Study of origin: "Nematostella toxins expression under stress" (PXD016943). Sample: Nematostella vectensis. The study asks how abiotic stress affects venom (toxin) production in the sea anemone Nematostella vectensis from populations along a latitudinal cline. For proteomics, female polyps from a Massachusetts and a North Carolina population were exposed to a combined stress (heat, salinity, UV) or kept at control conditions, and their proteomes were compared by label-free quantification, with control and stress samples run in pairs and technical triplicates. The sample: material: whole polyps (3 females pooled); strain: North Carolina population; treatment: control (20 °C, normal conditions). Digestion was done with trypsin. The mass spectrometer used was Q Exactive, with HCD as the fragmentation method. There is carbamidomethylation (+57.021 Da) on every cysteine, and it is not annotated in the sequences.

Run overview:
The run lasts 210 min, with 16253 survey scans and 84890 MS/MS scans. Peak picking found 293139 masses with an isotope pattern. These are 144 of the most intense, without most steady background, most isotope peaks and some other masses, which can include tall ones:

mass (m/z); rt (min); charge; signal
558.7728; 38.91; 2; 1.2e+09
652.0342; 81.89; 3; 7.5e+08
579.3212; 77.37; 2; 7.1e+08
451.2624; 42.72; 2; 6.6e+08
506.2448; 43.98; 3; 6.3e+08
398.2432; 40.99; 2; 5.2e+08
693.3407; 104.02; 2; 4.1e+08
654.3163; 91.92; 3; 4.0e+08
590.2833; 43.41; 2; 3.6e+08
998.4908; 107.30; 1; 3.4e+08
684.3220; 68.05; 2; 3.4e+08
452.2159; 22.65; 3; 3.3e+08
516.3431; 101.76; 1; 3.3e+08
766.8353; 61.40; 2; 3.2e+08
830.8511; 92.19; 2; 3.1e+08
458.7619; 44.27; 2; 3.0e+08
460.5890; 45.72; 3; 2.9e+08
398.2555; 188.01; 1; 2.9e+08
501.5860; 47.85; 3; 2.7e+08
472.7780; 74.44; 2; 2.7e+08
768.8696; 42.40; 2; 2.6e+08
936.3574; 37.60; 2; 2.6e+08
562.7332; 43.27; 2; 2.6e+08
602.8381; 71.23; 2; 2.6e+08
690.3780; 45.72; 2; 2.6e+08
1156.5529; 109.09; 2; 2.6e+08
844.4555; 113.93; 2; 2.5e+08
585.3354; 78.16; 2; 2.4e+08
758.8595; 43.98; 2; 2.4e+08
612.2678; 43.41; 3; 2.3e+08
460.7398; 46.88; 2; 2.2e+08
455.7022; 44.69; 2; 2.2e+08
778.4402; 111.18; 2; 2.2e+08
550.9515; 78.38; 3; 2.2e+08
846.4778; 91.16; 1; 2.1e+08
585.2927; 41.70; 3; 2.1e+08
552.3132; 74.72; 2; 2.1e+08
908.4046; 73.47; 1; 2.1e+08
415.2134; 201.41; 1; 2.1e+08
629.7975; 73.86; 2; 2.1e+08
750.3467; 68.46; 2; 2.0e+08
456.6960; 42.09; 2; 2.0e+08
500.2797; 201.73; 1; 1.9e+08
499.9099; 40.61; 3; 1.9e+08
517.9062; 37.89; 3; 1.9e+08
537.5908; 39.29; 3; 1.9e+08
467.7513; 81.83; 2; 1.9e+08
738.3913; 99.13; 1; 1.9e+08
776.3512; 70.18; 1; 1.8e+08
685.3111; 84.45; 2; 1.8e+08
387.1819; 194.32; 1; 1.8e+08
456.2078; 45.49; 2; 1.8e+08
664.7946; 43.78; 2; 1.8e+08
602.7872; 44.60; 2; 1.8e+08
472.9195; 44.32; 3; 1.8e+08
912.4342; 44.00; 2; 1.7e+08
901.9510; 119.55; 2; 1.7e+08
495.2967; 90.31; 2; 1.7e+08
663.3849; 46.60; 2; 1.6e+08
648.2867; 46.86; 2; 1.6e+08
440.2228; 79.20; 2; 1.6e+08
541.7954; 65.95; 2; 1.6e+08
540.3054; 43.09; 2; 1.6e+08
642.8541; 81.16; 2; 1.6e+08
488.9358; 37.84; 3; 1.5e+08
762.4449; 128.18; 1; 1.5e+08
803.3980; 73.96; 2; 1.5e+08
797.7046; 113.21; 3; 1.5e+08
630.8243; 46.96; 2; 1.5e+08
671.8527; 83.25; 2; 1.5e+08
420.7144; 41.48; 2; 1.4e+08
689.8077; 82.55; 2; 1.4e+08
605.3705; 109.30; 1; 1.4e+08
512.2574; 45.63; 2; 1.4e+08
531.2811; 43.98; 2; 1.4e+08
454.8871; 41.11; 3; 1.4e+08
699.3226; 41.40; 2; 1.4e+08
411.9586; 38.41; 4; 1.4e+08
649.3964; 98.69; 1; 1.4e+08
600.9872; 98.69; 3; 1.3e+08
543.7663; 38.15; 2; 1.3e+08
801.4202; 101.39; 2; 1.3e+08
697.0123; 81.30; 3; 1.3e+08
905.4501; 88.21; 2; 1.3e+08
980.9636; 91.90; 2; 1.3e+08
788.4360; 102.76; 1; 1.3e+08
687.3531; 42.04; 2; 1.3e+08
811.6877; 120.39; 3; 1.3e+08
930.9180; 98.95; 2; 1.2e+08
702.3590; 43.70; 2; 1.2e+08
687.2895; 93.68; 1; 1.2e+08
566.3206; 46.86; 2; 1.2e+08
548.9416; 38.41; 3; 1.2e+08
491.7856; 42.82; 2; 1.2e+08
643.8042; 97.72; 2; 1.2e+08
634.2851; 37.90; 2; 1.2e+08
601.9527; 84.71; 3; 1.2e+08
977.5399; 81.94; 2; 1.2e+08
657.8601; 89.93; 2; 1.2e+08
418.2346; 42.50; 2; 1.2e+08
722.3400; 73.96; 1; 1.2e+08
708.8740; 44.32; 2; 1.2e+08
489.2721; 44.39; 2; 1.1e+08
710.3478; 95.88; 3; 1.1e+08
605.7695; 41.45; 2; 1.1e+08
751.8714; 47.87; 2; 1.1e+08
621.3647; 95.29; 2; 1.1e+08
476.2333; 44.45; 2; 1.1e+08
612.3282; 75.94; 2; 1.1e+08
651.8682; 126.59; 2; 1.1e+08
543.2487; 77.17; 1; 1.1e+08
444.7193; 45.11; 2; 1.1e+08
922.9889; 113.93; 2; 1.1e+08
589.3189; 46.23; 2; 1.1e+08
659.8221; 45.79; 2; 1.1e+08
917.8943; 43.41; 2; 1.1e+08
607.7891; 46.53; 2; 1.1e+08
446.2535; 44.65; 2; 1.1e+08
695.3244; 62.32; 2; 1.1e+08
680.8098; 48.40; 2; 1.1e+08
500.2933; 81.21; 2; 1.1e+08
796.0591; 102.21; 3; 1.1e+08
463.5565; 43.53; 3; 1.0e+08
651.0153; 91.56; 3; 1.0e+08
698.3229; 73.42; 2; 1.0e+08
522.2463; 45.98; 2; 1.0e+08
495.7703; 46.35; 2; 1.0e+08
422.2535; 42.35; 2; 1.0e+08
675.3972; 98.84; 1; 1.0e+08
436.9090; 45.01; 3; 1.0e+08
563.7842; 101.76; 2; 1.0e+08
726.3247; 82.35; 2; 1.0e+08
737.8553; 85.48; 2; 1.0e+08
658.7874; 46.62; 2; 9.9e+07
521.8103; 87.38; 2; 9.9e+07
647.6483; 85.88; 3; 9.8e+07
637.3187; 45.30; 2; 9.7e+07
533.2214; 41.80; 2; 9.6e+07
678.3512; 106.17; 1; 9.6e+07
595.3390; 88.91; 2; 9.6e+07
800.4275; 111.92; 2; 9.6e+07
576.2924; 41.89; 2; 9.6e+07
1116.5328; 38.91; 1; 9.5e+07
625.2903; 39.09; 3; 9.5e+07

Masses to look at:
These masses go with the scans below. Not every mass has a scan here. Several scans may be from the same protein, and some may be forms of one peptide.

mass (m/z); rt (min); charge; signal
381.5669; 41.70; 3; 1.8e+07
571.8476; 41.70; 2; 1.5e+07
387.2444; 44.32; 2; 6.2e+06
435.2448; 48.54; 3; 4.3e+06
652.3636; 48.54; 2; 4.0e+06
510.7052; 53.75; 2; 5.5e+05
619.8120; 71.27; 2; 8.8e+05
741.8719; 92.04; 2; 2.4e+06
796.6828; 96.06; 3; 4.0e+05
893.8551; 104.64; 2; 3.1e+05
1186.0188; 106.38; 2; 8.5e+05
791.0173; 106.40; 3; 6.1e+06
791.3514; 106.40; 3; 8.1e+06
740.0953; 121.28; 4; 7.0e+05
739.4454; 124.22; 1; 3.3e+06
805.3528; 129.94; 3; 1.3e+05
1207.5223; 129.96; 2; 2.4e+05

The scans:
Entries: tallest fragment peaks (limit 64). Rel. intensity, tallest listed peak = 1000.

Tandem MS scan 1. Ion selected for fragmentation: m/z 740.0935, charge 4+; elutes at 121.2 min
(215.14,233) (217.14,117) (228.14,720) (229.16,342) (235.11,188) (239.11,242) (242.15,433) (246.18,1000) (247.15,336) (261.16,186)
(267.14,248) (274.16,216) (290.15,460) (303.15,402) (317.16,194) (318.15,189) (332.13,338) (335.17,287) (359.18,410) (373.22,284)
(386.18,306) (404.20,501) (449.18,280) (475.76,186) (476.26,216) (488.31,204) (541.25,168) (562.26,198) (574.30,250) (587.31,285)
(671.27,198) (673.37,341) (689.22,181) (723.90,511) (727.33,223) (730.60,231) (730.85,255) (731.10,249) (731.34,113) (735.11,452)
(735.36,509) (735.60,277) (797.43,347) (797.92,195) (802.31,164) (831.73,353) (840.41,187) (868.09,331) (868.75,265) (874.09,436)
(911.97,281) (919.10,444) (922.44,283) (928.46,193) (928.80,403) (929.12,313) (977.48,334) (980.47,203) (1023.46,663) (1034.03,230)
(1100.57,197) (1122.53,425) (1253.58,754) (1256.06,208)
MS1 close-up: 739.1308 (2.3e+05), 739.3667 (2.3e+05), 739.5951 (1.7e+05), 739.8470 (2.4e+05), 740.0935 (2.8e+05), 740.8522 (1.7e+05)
Assignment: AEMMCEHLMNDFTGTSEVLRDLEVK selected as M+2
Posterior probability: 0.98
Alternative assignments: none
Matched peaks: y2 (246.18) | y4 (488.31) | y12^2+ (673.37) | y13^2+ (723.90) | y14^2+ (797.43) | y16^2+ (911.97) | y17^2+ (977.48) | y18^2+ (1034.03) | y21^3+ (831.73) | y23^3+ (919.10) | b3 (332.13) | y2-17 (229.16) | internal LMN (359.18)

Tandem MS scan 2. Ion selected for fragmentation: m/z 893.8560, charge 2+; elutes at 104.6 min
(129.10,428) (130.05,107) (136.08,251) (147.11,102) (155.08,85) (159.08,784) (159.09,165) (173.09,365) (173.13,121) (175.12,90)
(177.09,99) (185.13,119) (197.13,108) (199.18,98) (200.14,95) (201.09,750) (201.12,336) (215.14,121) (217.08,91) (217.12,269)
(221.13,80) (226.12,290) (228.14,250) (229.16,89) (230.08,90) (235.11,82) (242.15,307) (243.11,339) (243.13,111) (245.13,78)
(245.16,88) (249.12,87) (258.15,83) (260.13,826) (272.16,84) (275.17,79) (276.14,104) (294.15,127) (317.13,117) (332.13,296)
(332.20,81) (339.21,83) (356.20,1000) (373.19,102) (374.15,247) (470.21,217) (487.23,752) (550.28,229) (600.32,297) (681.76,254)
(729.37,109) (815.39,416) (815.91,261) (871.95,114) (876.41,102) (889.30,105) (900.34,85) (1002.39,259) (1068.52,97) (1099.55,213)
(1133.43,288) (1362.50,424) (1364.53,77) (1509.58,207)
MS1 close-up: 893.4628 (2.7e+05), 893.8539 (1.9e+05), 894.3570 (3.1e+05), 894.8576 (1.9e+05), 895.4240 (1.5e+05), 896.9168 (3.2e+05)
Assignment: AEMMCEHLMNDFTGT
Posterior probability: 0.99
Alternative assignments: none
Matched peaks: y2 (177.09) | b2 (201.09) | b3 (332.13) | b7 (889.30) | b8 (1002.39) | b9 (1133.43) | b11 (1362.50) | b11^2+ (681.76) | b12 (1509.58) | y2-18 (159.08) | y3-18 (260.13) | a2 (173.09)

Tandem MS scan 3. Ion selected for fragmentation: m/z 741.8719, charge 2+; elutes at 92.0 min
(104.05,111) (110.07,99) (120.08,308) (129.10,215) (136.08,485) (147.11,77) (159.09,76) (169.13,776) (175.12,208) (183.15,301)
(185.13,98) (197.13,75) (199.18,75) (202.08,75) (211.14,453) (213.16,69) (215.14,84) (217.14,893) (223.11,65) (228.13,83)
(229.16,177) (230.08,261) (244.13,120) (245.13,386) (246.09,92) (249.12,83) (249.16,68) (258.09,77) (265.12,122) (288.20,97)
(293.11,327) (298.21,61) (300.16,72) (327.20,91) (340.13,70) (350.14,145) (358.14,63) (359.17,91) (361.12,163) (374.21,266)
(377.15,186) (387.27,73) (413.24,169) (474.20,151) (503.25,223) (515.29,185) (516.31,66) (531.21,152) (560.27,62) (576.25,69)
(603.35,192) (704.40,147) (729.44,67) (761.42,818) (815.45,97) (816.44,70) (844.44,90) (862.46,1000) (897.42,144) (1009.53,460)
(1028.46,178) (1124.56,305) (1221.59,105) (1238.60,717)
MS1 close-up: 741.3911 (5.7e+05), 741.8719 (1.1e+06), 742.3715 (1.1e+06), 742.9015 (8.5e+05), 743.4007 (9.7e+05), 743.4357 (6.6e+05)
Assignment: LMNDFTGTSEVLR
Posterior probability: 0.99
Alternative assignments: none
Matched peaks: y1 (175.12) | y2 (288.20) | y3 (387.27) | y5 (603.35) | y6 (704.40) | y7 (761.42) | y8 (862.46) | y9 (1009.53) | y10 (1124.56) | y11 (1238.60) | b2 (245.13) | b3 (359.17) | b4 (474.20) | a2 (217.14) | internal ND-28 (202.08) | internal VL (213.16) | internal ND (230.08) | internal MN (246.09) | internal FT (249.12) | internal MND (361.12) | internal NDF (377.15) | immonium M (104.05) | immonium F (120.08)

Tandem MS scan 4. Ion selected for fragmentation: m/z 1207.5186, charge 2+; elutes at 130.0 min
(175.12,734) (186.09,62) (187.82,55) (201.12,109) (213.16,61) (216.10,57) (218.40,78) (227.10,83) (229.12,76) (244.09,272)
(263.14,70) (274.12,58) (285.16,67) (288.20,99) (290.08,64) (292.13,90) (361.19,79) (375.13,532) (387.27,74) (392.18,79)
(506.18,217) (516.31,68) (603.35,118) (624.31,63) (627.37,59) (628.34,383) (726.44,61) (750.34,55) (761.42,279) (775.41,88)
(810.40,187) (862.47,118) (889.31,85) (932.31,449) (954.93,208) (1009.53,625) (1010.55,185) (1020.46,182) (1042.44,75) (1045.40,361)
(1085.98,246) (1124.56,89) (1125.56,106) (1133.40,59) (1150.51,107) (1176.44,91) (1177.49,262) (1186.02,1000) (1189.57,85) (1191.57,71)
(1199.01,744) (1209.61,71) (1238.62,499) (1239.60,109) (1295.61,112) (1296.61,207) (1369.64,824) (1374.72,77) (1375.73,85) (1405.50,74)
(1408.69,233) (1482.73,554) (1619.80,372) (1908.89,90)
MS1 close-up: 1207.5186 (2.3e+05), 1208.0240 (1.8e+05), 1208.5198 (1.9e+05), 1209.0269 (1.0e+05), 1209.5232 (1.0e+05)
Against scan 3, the neutral mass is about 931.29 Da heavier. Recurring here: that scan's y2, y3, y5, y7, y8, y9, y10 and y11. Shifted by that mass: scan 3's b2 to 1176.44 (b9 here), b4 to 1405.50 (b11 here).
Assignment: [Carbamyl]-AEMMCEHLMNDFTGTSEVLR
Posterior probability: 0.85
Alternative assignments: none
Matched peaks: y1 (175.12) | y2 (288.20) | y3 (387.27) | y4 (516.31) | y5 (603.35) | y7 (761.42) | y8 (862.47) | y9 (1009.53) | y10 (1124.56) | y11 (1238.62) | y12 (1369.64) | y13 (1482.73) | y14 (1619.80) | y14^2+ (810.40) | y16 (1908.89) | y16^2+ (954.93) | y17^2+ (1020.46) | y18^2+ (1085.98) | y19^2+ (1150.51) | b2 (244.09) | b3 (375.13) | b4 (506.18) | b7 (932.31) | b8 (1045.40) | b9 (1176.44) | b11 (1405.50) | a2 (216.10) | precursor-17^2+ (1199.01) | internal EV-28 (201.12) | internal VL (213.16) | internal EV (229.12) | internal CE (290.08) | y10 13C (1125.56)

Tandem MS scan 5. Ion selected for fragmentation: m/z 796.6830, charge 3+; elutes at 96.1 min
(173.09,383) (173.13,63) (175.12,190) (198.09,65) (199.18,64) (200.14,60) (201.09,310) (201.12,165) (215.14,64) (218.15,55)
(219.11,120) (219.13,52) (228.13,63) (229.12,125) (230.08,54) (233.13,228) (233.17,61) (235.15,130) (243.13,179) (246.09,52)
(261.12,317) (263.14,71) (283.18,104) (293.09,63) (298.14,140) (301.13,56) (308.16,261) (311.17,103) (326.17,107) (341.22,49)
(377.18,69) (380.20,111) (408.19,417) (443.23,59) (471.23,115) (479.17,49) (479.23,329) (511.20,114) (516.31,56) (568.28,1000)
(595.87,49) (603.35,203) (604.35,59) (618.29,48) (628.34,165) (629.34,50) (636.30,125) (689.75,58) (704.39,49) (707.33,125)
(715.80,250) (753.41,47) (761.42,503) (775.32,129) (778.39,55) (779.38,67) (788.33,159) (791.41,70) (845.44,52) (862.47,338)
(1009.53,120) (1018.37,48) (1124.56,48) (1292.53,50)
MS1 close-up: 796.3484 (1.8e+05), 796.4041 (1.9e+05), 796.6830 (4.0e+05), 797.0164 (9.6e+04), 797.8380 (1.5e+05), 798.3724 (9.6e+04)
Assignment: AEMM[Oxidation]CEHLMNDFTGTSEVLR selected as M+1
Posterior probability: 0.65
Alternative assignments: AEM[Oxidation]MCEHLMNDFTGTSEVLR selected as M+1 0.30
These differ only in where the modification sits.
Matched peaks (best match): y1 (175.12) | y4 (516.31) | y5 (603.35) | y6 (704.39) | y7 (761.42) | y8 (862.47) | y9 (1009.53) | y10 (1124.56) | b2 (201.09) | b4 (479.17) | b8 (1018.37) | b11^2+ (689.75) | y8-17 (845.44) | a2 (173.09) | internal EHL (380.20)

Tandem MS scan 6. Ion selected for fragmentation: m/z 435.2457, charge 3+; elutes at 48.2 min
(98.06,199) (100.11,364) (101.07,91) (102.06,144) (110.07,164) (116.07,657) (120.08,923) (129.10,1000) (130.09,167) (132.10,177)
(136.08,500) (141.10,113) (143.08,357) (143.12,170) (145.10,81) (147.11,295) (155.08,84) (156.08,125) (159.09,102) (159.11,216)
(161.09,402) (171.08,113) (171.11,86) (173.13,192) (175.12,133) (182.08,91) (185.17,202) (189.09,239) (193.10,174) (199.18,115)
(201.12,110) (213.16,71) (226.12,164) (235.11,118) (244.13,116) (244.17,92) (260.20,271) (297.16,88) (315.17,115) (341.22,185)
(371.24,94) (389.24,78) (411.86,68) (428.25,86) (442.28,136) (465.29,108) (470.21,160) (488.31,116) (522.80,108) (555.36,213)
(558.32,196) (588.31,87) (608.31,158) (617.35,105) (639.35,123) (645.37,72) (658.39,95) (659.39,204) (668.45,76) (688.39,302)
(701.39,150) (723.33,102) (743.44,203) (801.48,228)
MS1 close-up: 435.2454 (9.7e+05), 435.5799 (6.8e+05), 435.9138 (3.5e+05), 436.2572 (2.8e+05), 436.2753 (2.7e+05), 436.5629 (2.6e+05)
Assignment: STADKLAEVELK
Posterior probability: 0.99
Alternative assignments: none
Matched peaks: y1 (147.11) | y2 (260.20) | y3 (389.24) | y4 (488.31) | y5 (617.35) | y6 (688.39) | y7 (801.48) | y8^2+ (465.29) | y9^2+ (522.80) | y10^2+ (558.32) | b2 (189.09) | y1-18 (129.10) | y1-17 (130.09) | b2-18 (171.08) | a2 (161.09) | internal ADK (315.17) | internal ADKL (428.25) | immonium E (102.06)

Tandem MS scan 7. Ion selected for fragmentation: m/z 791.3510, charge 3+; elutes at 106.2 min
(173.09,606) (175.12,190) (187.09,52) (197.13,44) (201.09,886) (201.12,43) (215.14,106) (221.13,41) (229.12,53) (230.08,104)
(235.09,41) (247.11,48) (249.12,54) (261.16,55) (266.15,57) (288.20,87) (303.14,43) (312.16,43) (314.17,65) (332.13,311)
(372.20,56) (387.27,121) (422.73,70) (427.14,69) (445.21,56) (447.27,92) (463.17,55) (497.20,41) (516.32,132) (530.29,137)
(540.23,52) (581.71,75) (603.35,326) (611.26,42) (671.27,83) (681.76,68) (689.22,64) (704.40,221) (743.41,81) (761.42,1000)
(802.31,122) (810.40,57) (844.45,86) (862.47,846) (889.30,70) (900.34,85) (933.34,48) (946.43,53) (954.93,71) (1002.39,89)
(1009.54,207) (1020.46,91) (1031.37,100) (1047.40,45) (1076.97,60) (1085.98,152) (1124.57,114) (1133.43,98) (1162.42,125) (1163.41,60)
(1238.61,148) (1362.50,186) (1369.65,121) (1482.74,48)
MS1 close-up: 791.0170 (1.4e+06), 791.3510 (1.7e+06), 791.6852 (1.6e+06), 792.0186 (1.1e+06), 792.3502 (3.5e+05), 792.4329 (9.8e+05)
Assignment: AEMMCEHLMNDFTGTSEVLR selected as M+1
Posterior probability: 0.99
Alternative assignments: none
Matched peaks: y1 (175.12) | y2 (288.20) | y3 (387.27) | y4 (516.32) | y5 (603.35) | y6 (704.40) | y7 (761.42) | y8 (862.47) | y9 (1009.54) | y10 (1124.57) | y11 (1238.61) | y12 (1369.65) | y13 (1482.74) | y14^2+ (810.40) | y16^2+ (954.93) | y17^2+ (1020.46) | y18^2+ (1085.98) | b2 (201.09) | b3 (332.13) | b4 (463.17) | b7 (889.30) | b8 (1002.39) | b9 (1133.43) | b11 (1362.50) | b11^2+ (681.76) | y7-18 (743.41) | y8-18 (844.45) | y8-18^2+ (422.73) | y16-17^2+ (946.43) | y18-18^2+ (1076.97) | a2 (173.09) | internal EV-28 (201.12) | internal FT-28 (221.13) | internal EV (229.12) | internal ND (230.08) | internal FT (249.12) | internal CEH (427.14) | internal CEHL (540.23)

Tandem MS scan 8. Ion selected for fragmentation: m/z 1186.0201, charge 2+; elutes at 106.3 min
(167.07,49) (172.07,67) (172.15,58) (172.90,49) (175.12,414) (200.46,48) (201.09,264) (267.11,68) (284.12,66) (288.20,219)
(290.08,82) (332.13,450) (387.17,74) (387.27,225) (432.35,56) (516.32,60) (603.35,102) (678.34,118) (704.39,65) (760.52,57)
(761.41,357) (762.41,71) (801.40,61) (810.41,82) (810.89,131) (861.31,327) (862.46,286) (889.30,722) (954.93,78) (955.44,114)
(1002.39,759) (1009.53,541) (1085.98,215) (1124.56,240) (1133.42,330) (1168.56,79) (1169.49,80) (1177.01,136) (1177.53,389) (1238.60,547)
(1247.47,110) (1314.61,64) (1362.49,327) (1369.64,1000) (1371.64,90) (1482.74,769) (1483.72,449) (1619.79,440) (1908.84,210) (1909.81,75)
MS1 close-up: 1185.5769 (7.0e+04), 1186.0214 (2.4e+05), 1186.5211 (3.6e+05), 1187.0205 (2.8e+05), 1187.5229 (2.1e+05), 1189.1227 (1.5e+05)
Compared with scan 4, the neutral mass is about 43.00 Da lighter. Recurring here: that scan's y10, y11, y12, y13, y14, y14^2+, y16^2+ and y18^2+. Moved by the same mass: that scan's b3 to 332.13, b7 to 889.30, b8 to 1002.39, b9 to 1133.42, b11 to 1362.49.
Assignment: AEMMCEHLMNDFTGTSEVLR
Posterior probability: 0.99
Alternative assignments: none
Matched peaks: y1 (175.12) | y2 (288.20) | y3 (387.27) | y4 (516.32) | y5 (603.35) | y6 (704.39) | y7 (761.41) | y8 (862.46) | y9 (1009.53) | y10 (1124.56) | y11 (1238.60) | y12 (1369.64) | y13 (1482.74) | y14 (1619.79) | y14^2+ (810.41) | y16 (1908.84) | y16^2+ (954.93) | y18^2+ (1085.98) | b2 (201.09) | b3 (332.13) | b7 (889.30) | b8 (1002.39) | b9 (1133.42) | b10 (1247.47) | b11 (1362.49) | y14-18^2+ (801.40) | a7 (861.31) | precursor-18^2+ (1177.01) | internal EH (267.11) | internal CE (290.08) | y16^2+ 13C (955.44)

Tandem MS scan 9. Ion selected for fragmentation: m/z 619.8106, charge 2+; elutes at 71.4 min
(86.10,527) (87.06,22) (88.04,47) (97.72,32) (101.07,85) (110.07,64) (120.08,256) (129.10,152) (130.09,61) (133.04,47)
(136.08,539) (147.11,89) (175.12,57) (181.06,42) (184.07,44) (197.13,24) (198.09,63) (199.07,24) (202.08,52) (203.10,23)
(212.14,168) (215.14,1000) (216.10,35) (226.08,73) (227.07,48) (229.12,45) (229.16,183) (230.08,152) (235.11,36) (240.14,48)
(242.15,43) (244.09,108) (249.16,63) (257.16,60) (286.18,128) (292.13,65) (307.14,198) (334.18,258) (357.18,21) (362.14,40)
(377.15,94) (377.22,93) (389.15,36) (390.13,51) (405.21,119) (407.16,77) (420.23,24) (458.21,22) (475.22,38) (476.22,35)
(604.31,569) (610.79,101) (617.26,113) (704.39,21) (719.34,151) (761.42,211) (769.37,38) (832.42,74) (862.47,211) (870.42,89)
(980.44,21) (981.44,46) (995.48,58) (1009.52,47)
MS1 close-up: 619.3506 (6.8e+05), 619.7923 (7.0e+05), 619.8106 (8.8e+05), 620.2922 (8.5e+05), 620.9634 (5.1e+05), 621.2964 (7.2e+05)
Against scan 3, the neutral mass is about 244.12 Da lighter. Shared peaks include scan 3's y1, y6, y7 and y8. Moved by the same mass: scan 3's b4 to 230.08 (b2 here).
Assignment: NDFTGTSEVLR
Posterior probability: 0.75
Alternative assignments: none
Matched peaks: y1 (175.12) | y6 (704.39) | y7 (761.42) | y8 (862.47) | b2 (230.08) | b3 (377.15) | a1 (87.06) | a2 (202.08) | immonium L/I (86.10) | immonium D (88.04) | immonium F (120.08)

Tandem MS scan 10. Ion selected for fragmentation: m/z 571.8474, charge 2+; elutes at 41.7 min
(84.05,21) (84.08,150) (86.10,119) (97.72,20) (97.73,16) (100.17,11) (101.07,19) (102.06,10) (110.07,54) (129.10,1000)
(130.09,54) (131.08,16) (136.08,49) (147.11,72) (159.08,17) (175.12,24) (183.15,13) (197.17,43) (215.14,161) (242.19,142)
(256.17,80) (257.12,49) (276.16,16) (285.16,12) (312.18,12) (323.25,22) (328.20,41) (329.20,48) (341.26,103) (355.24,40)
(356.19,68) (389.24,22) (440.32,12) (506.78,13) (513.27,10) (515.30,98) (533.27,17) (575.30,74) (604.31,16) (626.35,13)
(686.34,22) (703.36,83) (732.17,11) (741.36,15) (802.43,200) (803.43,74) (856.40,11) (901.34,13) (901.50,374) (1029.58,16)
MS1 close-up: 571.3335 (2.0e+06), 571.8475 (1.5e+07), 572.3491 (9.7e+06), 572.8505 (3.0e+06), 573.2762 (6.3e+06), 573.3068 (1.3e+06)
Assignment: IKVVQGELEK
Posterior probability: 0.99
Alternative assignments: none
Matched peaks: y1 (147.11) | y2 (276.16) | y3 (389.24) | y5 (575.30) | y6 (703.36) | y7 (802.43) | y8 (901.50) | y9 (1029.58) | y9^2+ (515.30) | b2 (242.19) | b3 (341.26) | b4 (440.32) | y1-18 (129.10) | y1-17 (130.09) | y6-17 (686.34) | y9-17^2+ (506.78) | b3-18 (323.25) | immonium E-18 (84.05) | immonium K-17 (84.08) | immonium L/I (86.10) | immonium Q (101.07) | immonium E (102.06)

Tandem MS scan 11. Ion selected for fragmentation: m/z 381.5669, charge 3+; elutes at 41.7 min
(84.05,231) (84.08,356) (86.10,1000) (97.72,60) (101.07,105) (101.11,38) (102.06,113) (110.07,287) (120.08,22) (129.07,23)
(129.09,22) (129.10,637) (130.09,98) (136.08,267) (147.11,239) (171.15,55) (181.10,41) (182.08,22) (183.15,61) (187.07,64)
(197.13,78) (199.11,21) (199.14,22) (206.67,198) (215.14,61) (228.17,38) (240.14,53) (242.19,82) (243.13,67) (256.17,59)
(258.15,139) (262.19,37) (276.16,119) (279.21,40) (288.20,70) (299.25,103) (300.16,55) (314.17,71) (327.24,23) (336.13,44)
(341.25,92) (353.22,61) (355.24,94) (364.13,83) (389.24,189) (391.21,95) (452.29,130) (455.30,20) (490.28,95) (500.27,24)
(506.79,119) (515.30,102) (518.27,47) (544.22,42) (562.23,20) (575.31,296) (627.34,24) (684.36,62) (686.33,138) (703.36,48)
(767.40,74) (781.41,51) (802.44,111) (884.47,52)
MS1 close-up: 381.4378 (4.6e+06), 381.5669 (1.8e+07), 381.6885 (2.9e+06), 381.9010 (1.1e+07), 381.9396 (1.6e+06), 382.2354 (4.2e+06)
Same neutral mass as scan 10, at another charge and at about the same time. Recurring here: that scan's b3, y1, y2, y3, y5, y6, y7 and y9^2+.
Assignment: IKVVQGELEK
Posterior probability: 0.99
Alternative assignments: none
Matched peaks: y1 (147.11) | y2 (276.16) | y3 (389.24) | y4 (518.27) | y5 (575.31) | y6 (703.36) | y7 (802.44) | y9^2+ (515.30) | b2 (242.19) | b3 (341.25) | y1-18 (129.10) | y1-17 (130.09) | y2-18 (258.15) | y4-18 (500.27) | y6-17 (686.33) | y8-17 (884.47) | y9-17^2+ (506.79) | b9-17^2+ (490.28) | internal VV-28 (171.15) | internal GE (187.07) | internal VV (199.14) | internal EL-28 (215.14) | internal KV (228.17) | internal EL (243.13) | internal GEL (300.16) | internal KVV (327.24) | internal KVVQ (455.30) | immonium E-18 (84.05) | immonium K-17 (84.08) | immonium L/I (86.10) | immonium Q (101.07) | immonium K (101.11) | immonium E (102.06)

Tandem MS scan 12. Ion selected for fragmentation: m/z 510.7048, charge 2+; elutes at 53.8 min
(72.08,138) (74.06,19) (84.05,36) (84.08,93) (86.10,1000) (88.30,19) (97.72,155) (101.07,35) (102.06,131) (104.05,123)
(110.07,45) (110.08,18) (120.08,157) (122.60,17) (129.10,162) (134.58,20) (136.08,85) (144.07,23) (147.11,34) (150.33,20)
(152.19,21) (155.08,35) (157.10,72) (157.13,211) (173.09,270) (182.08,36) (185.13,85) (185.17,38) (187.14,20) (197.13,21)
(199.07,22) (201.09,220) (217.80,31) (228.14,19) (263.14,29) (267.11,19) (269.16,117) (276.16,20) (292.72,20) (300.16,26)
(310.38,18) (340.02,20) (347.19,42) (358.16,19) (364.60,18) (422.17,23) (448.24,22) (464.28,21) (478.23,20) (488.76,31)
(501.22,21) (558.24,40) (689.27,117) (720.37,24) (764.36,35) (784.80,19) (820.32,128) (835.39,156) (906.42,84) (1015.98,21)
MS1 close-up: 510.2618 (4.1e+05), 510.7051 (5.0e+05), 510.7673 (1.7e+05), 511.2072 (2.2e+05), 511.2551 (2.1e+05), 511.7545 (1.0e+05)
Assignment: AEMMCEHL
Posterior probability: 0.95
Alternative assignments: none
Matched peaks: y2 (269.16) | y4 (558.24) | y5 (689.27) | y6 (820.32) | b2 (201.09) | a2 (173.09) | internal EH (267.11) | immonium E-18 (84.05) | immonium L/I (86.10) | immonium E (102.06) | immonium M (104.05) | immonium H (110.07)

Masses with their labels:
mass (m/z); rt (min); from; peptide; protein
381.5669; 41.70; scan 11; IKVVQGELEK; Tropomyosin (A7SC63)
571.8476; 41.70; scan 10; IKVVQGELEK; Tropomyosin (A7SC63)
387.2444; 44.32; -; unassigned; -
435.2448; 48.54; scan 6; STADKLAEVELK; Tropomyosin (A7SC63)
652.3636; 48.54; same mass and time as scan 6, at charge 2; STADKLAEVELK; Tropomyosin (A7SC63)
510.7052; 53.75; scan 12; AEMMCEHL; Tropomyosin (A7SC63)
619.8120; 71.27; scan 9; NDFTGTSEVLR (uncertain); Tropomyosin (A7SC63), if the peptide is right
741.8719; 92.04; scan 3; LMNDFTGTSEVLR; Tropomyosin (A7SC63)
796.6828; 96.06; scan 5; AEMM[Oxidation]CEHLMNDFTGTSEVLR selected as M+1 (site uncertain); Tropomyosin (A7SC63)
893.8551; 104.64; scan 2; AEMMCEHLMNDFTGT; Tropomyosin (A7SC63)
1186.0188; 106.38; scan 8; AEMMCEHLMNDFTGTSEVLR; Tropomyosin (A7SC63)
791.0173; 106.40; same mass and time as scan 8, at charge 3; AEMMCEHLMNDFTGTSEVLR; Tropomyosin (A7SC63)
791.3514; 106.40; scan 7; AEMMCEHLMNDFTGTSEVLR selected as M+1; Tropomyosin (A7SC63)
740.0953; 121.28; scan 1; AEMMCEHLMNDFTGTSEVLRDLEVK selected as M+2; Tropomyosin (A7SC63)
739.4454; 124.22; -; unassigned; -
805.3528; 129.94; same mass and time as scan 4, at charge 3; [Carbamyl]-AEMMCEHLMNDFTGTSEVLR; Tropomyosin (A7SC63)
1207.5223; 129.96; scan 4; [Carbamyl]-AEMMCEHLMNDFTGTSEVLR; Tropomyosin (A7SC63)

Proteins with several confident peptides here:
- Scans 1, 2, 3, 4, 5, 6, 7, 8, 10, 11 and 12: 7 peptides of Tropomyosin (NEMVEDRAFT_v1g210012, A7SC63). These scans cover residues 121-142 and 150-174 of its 281 residues. Scan 9 may belong here too.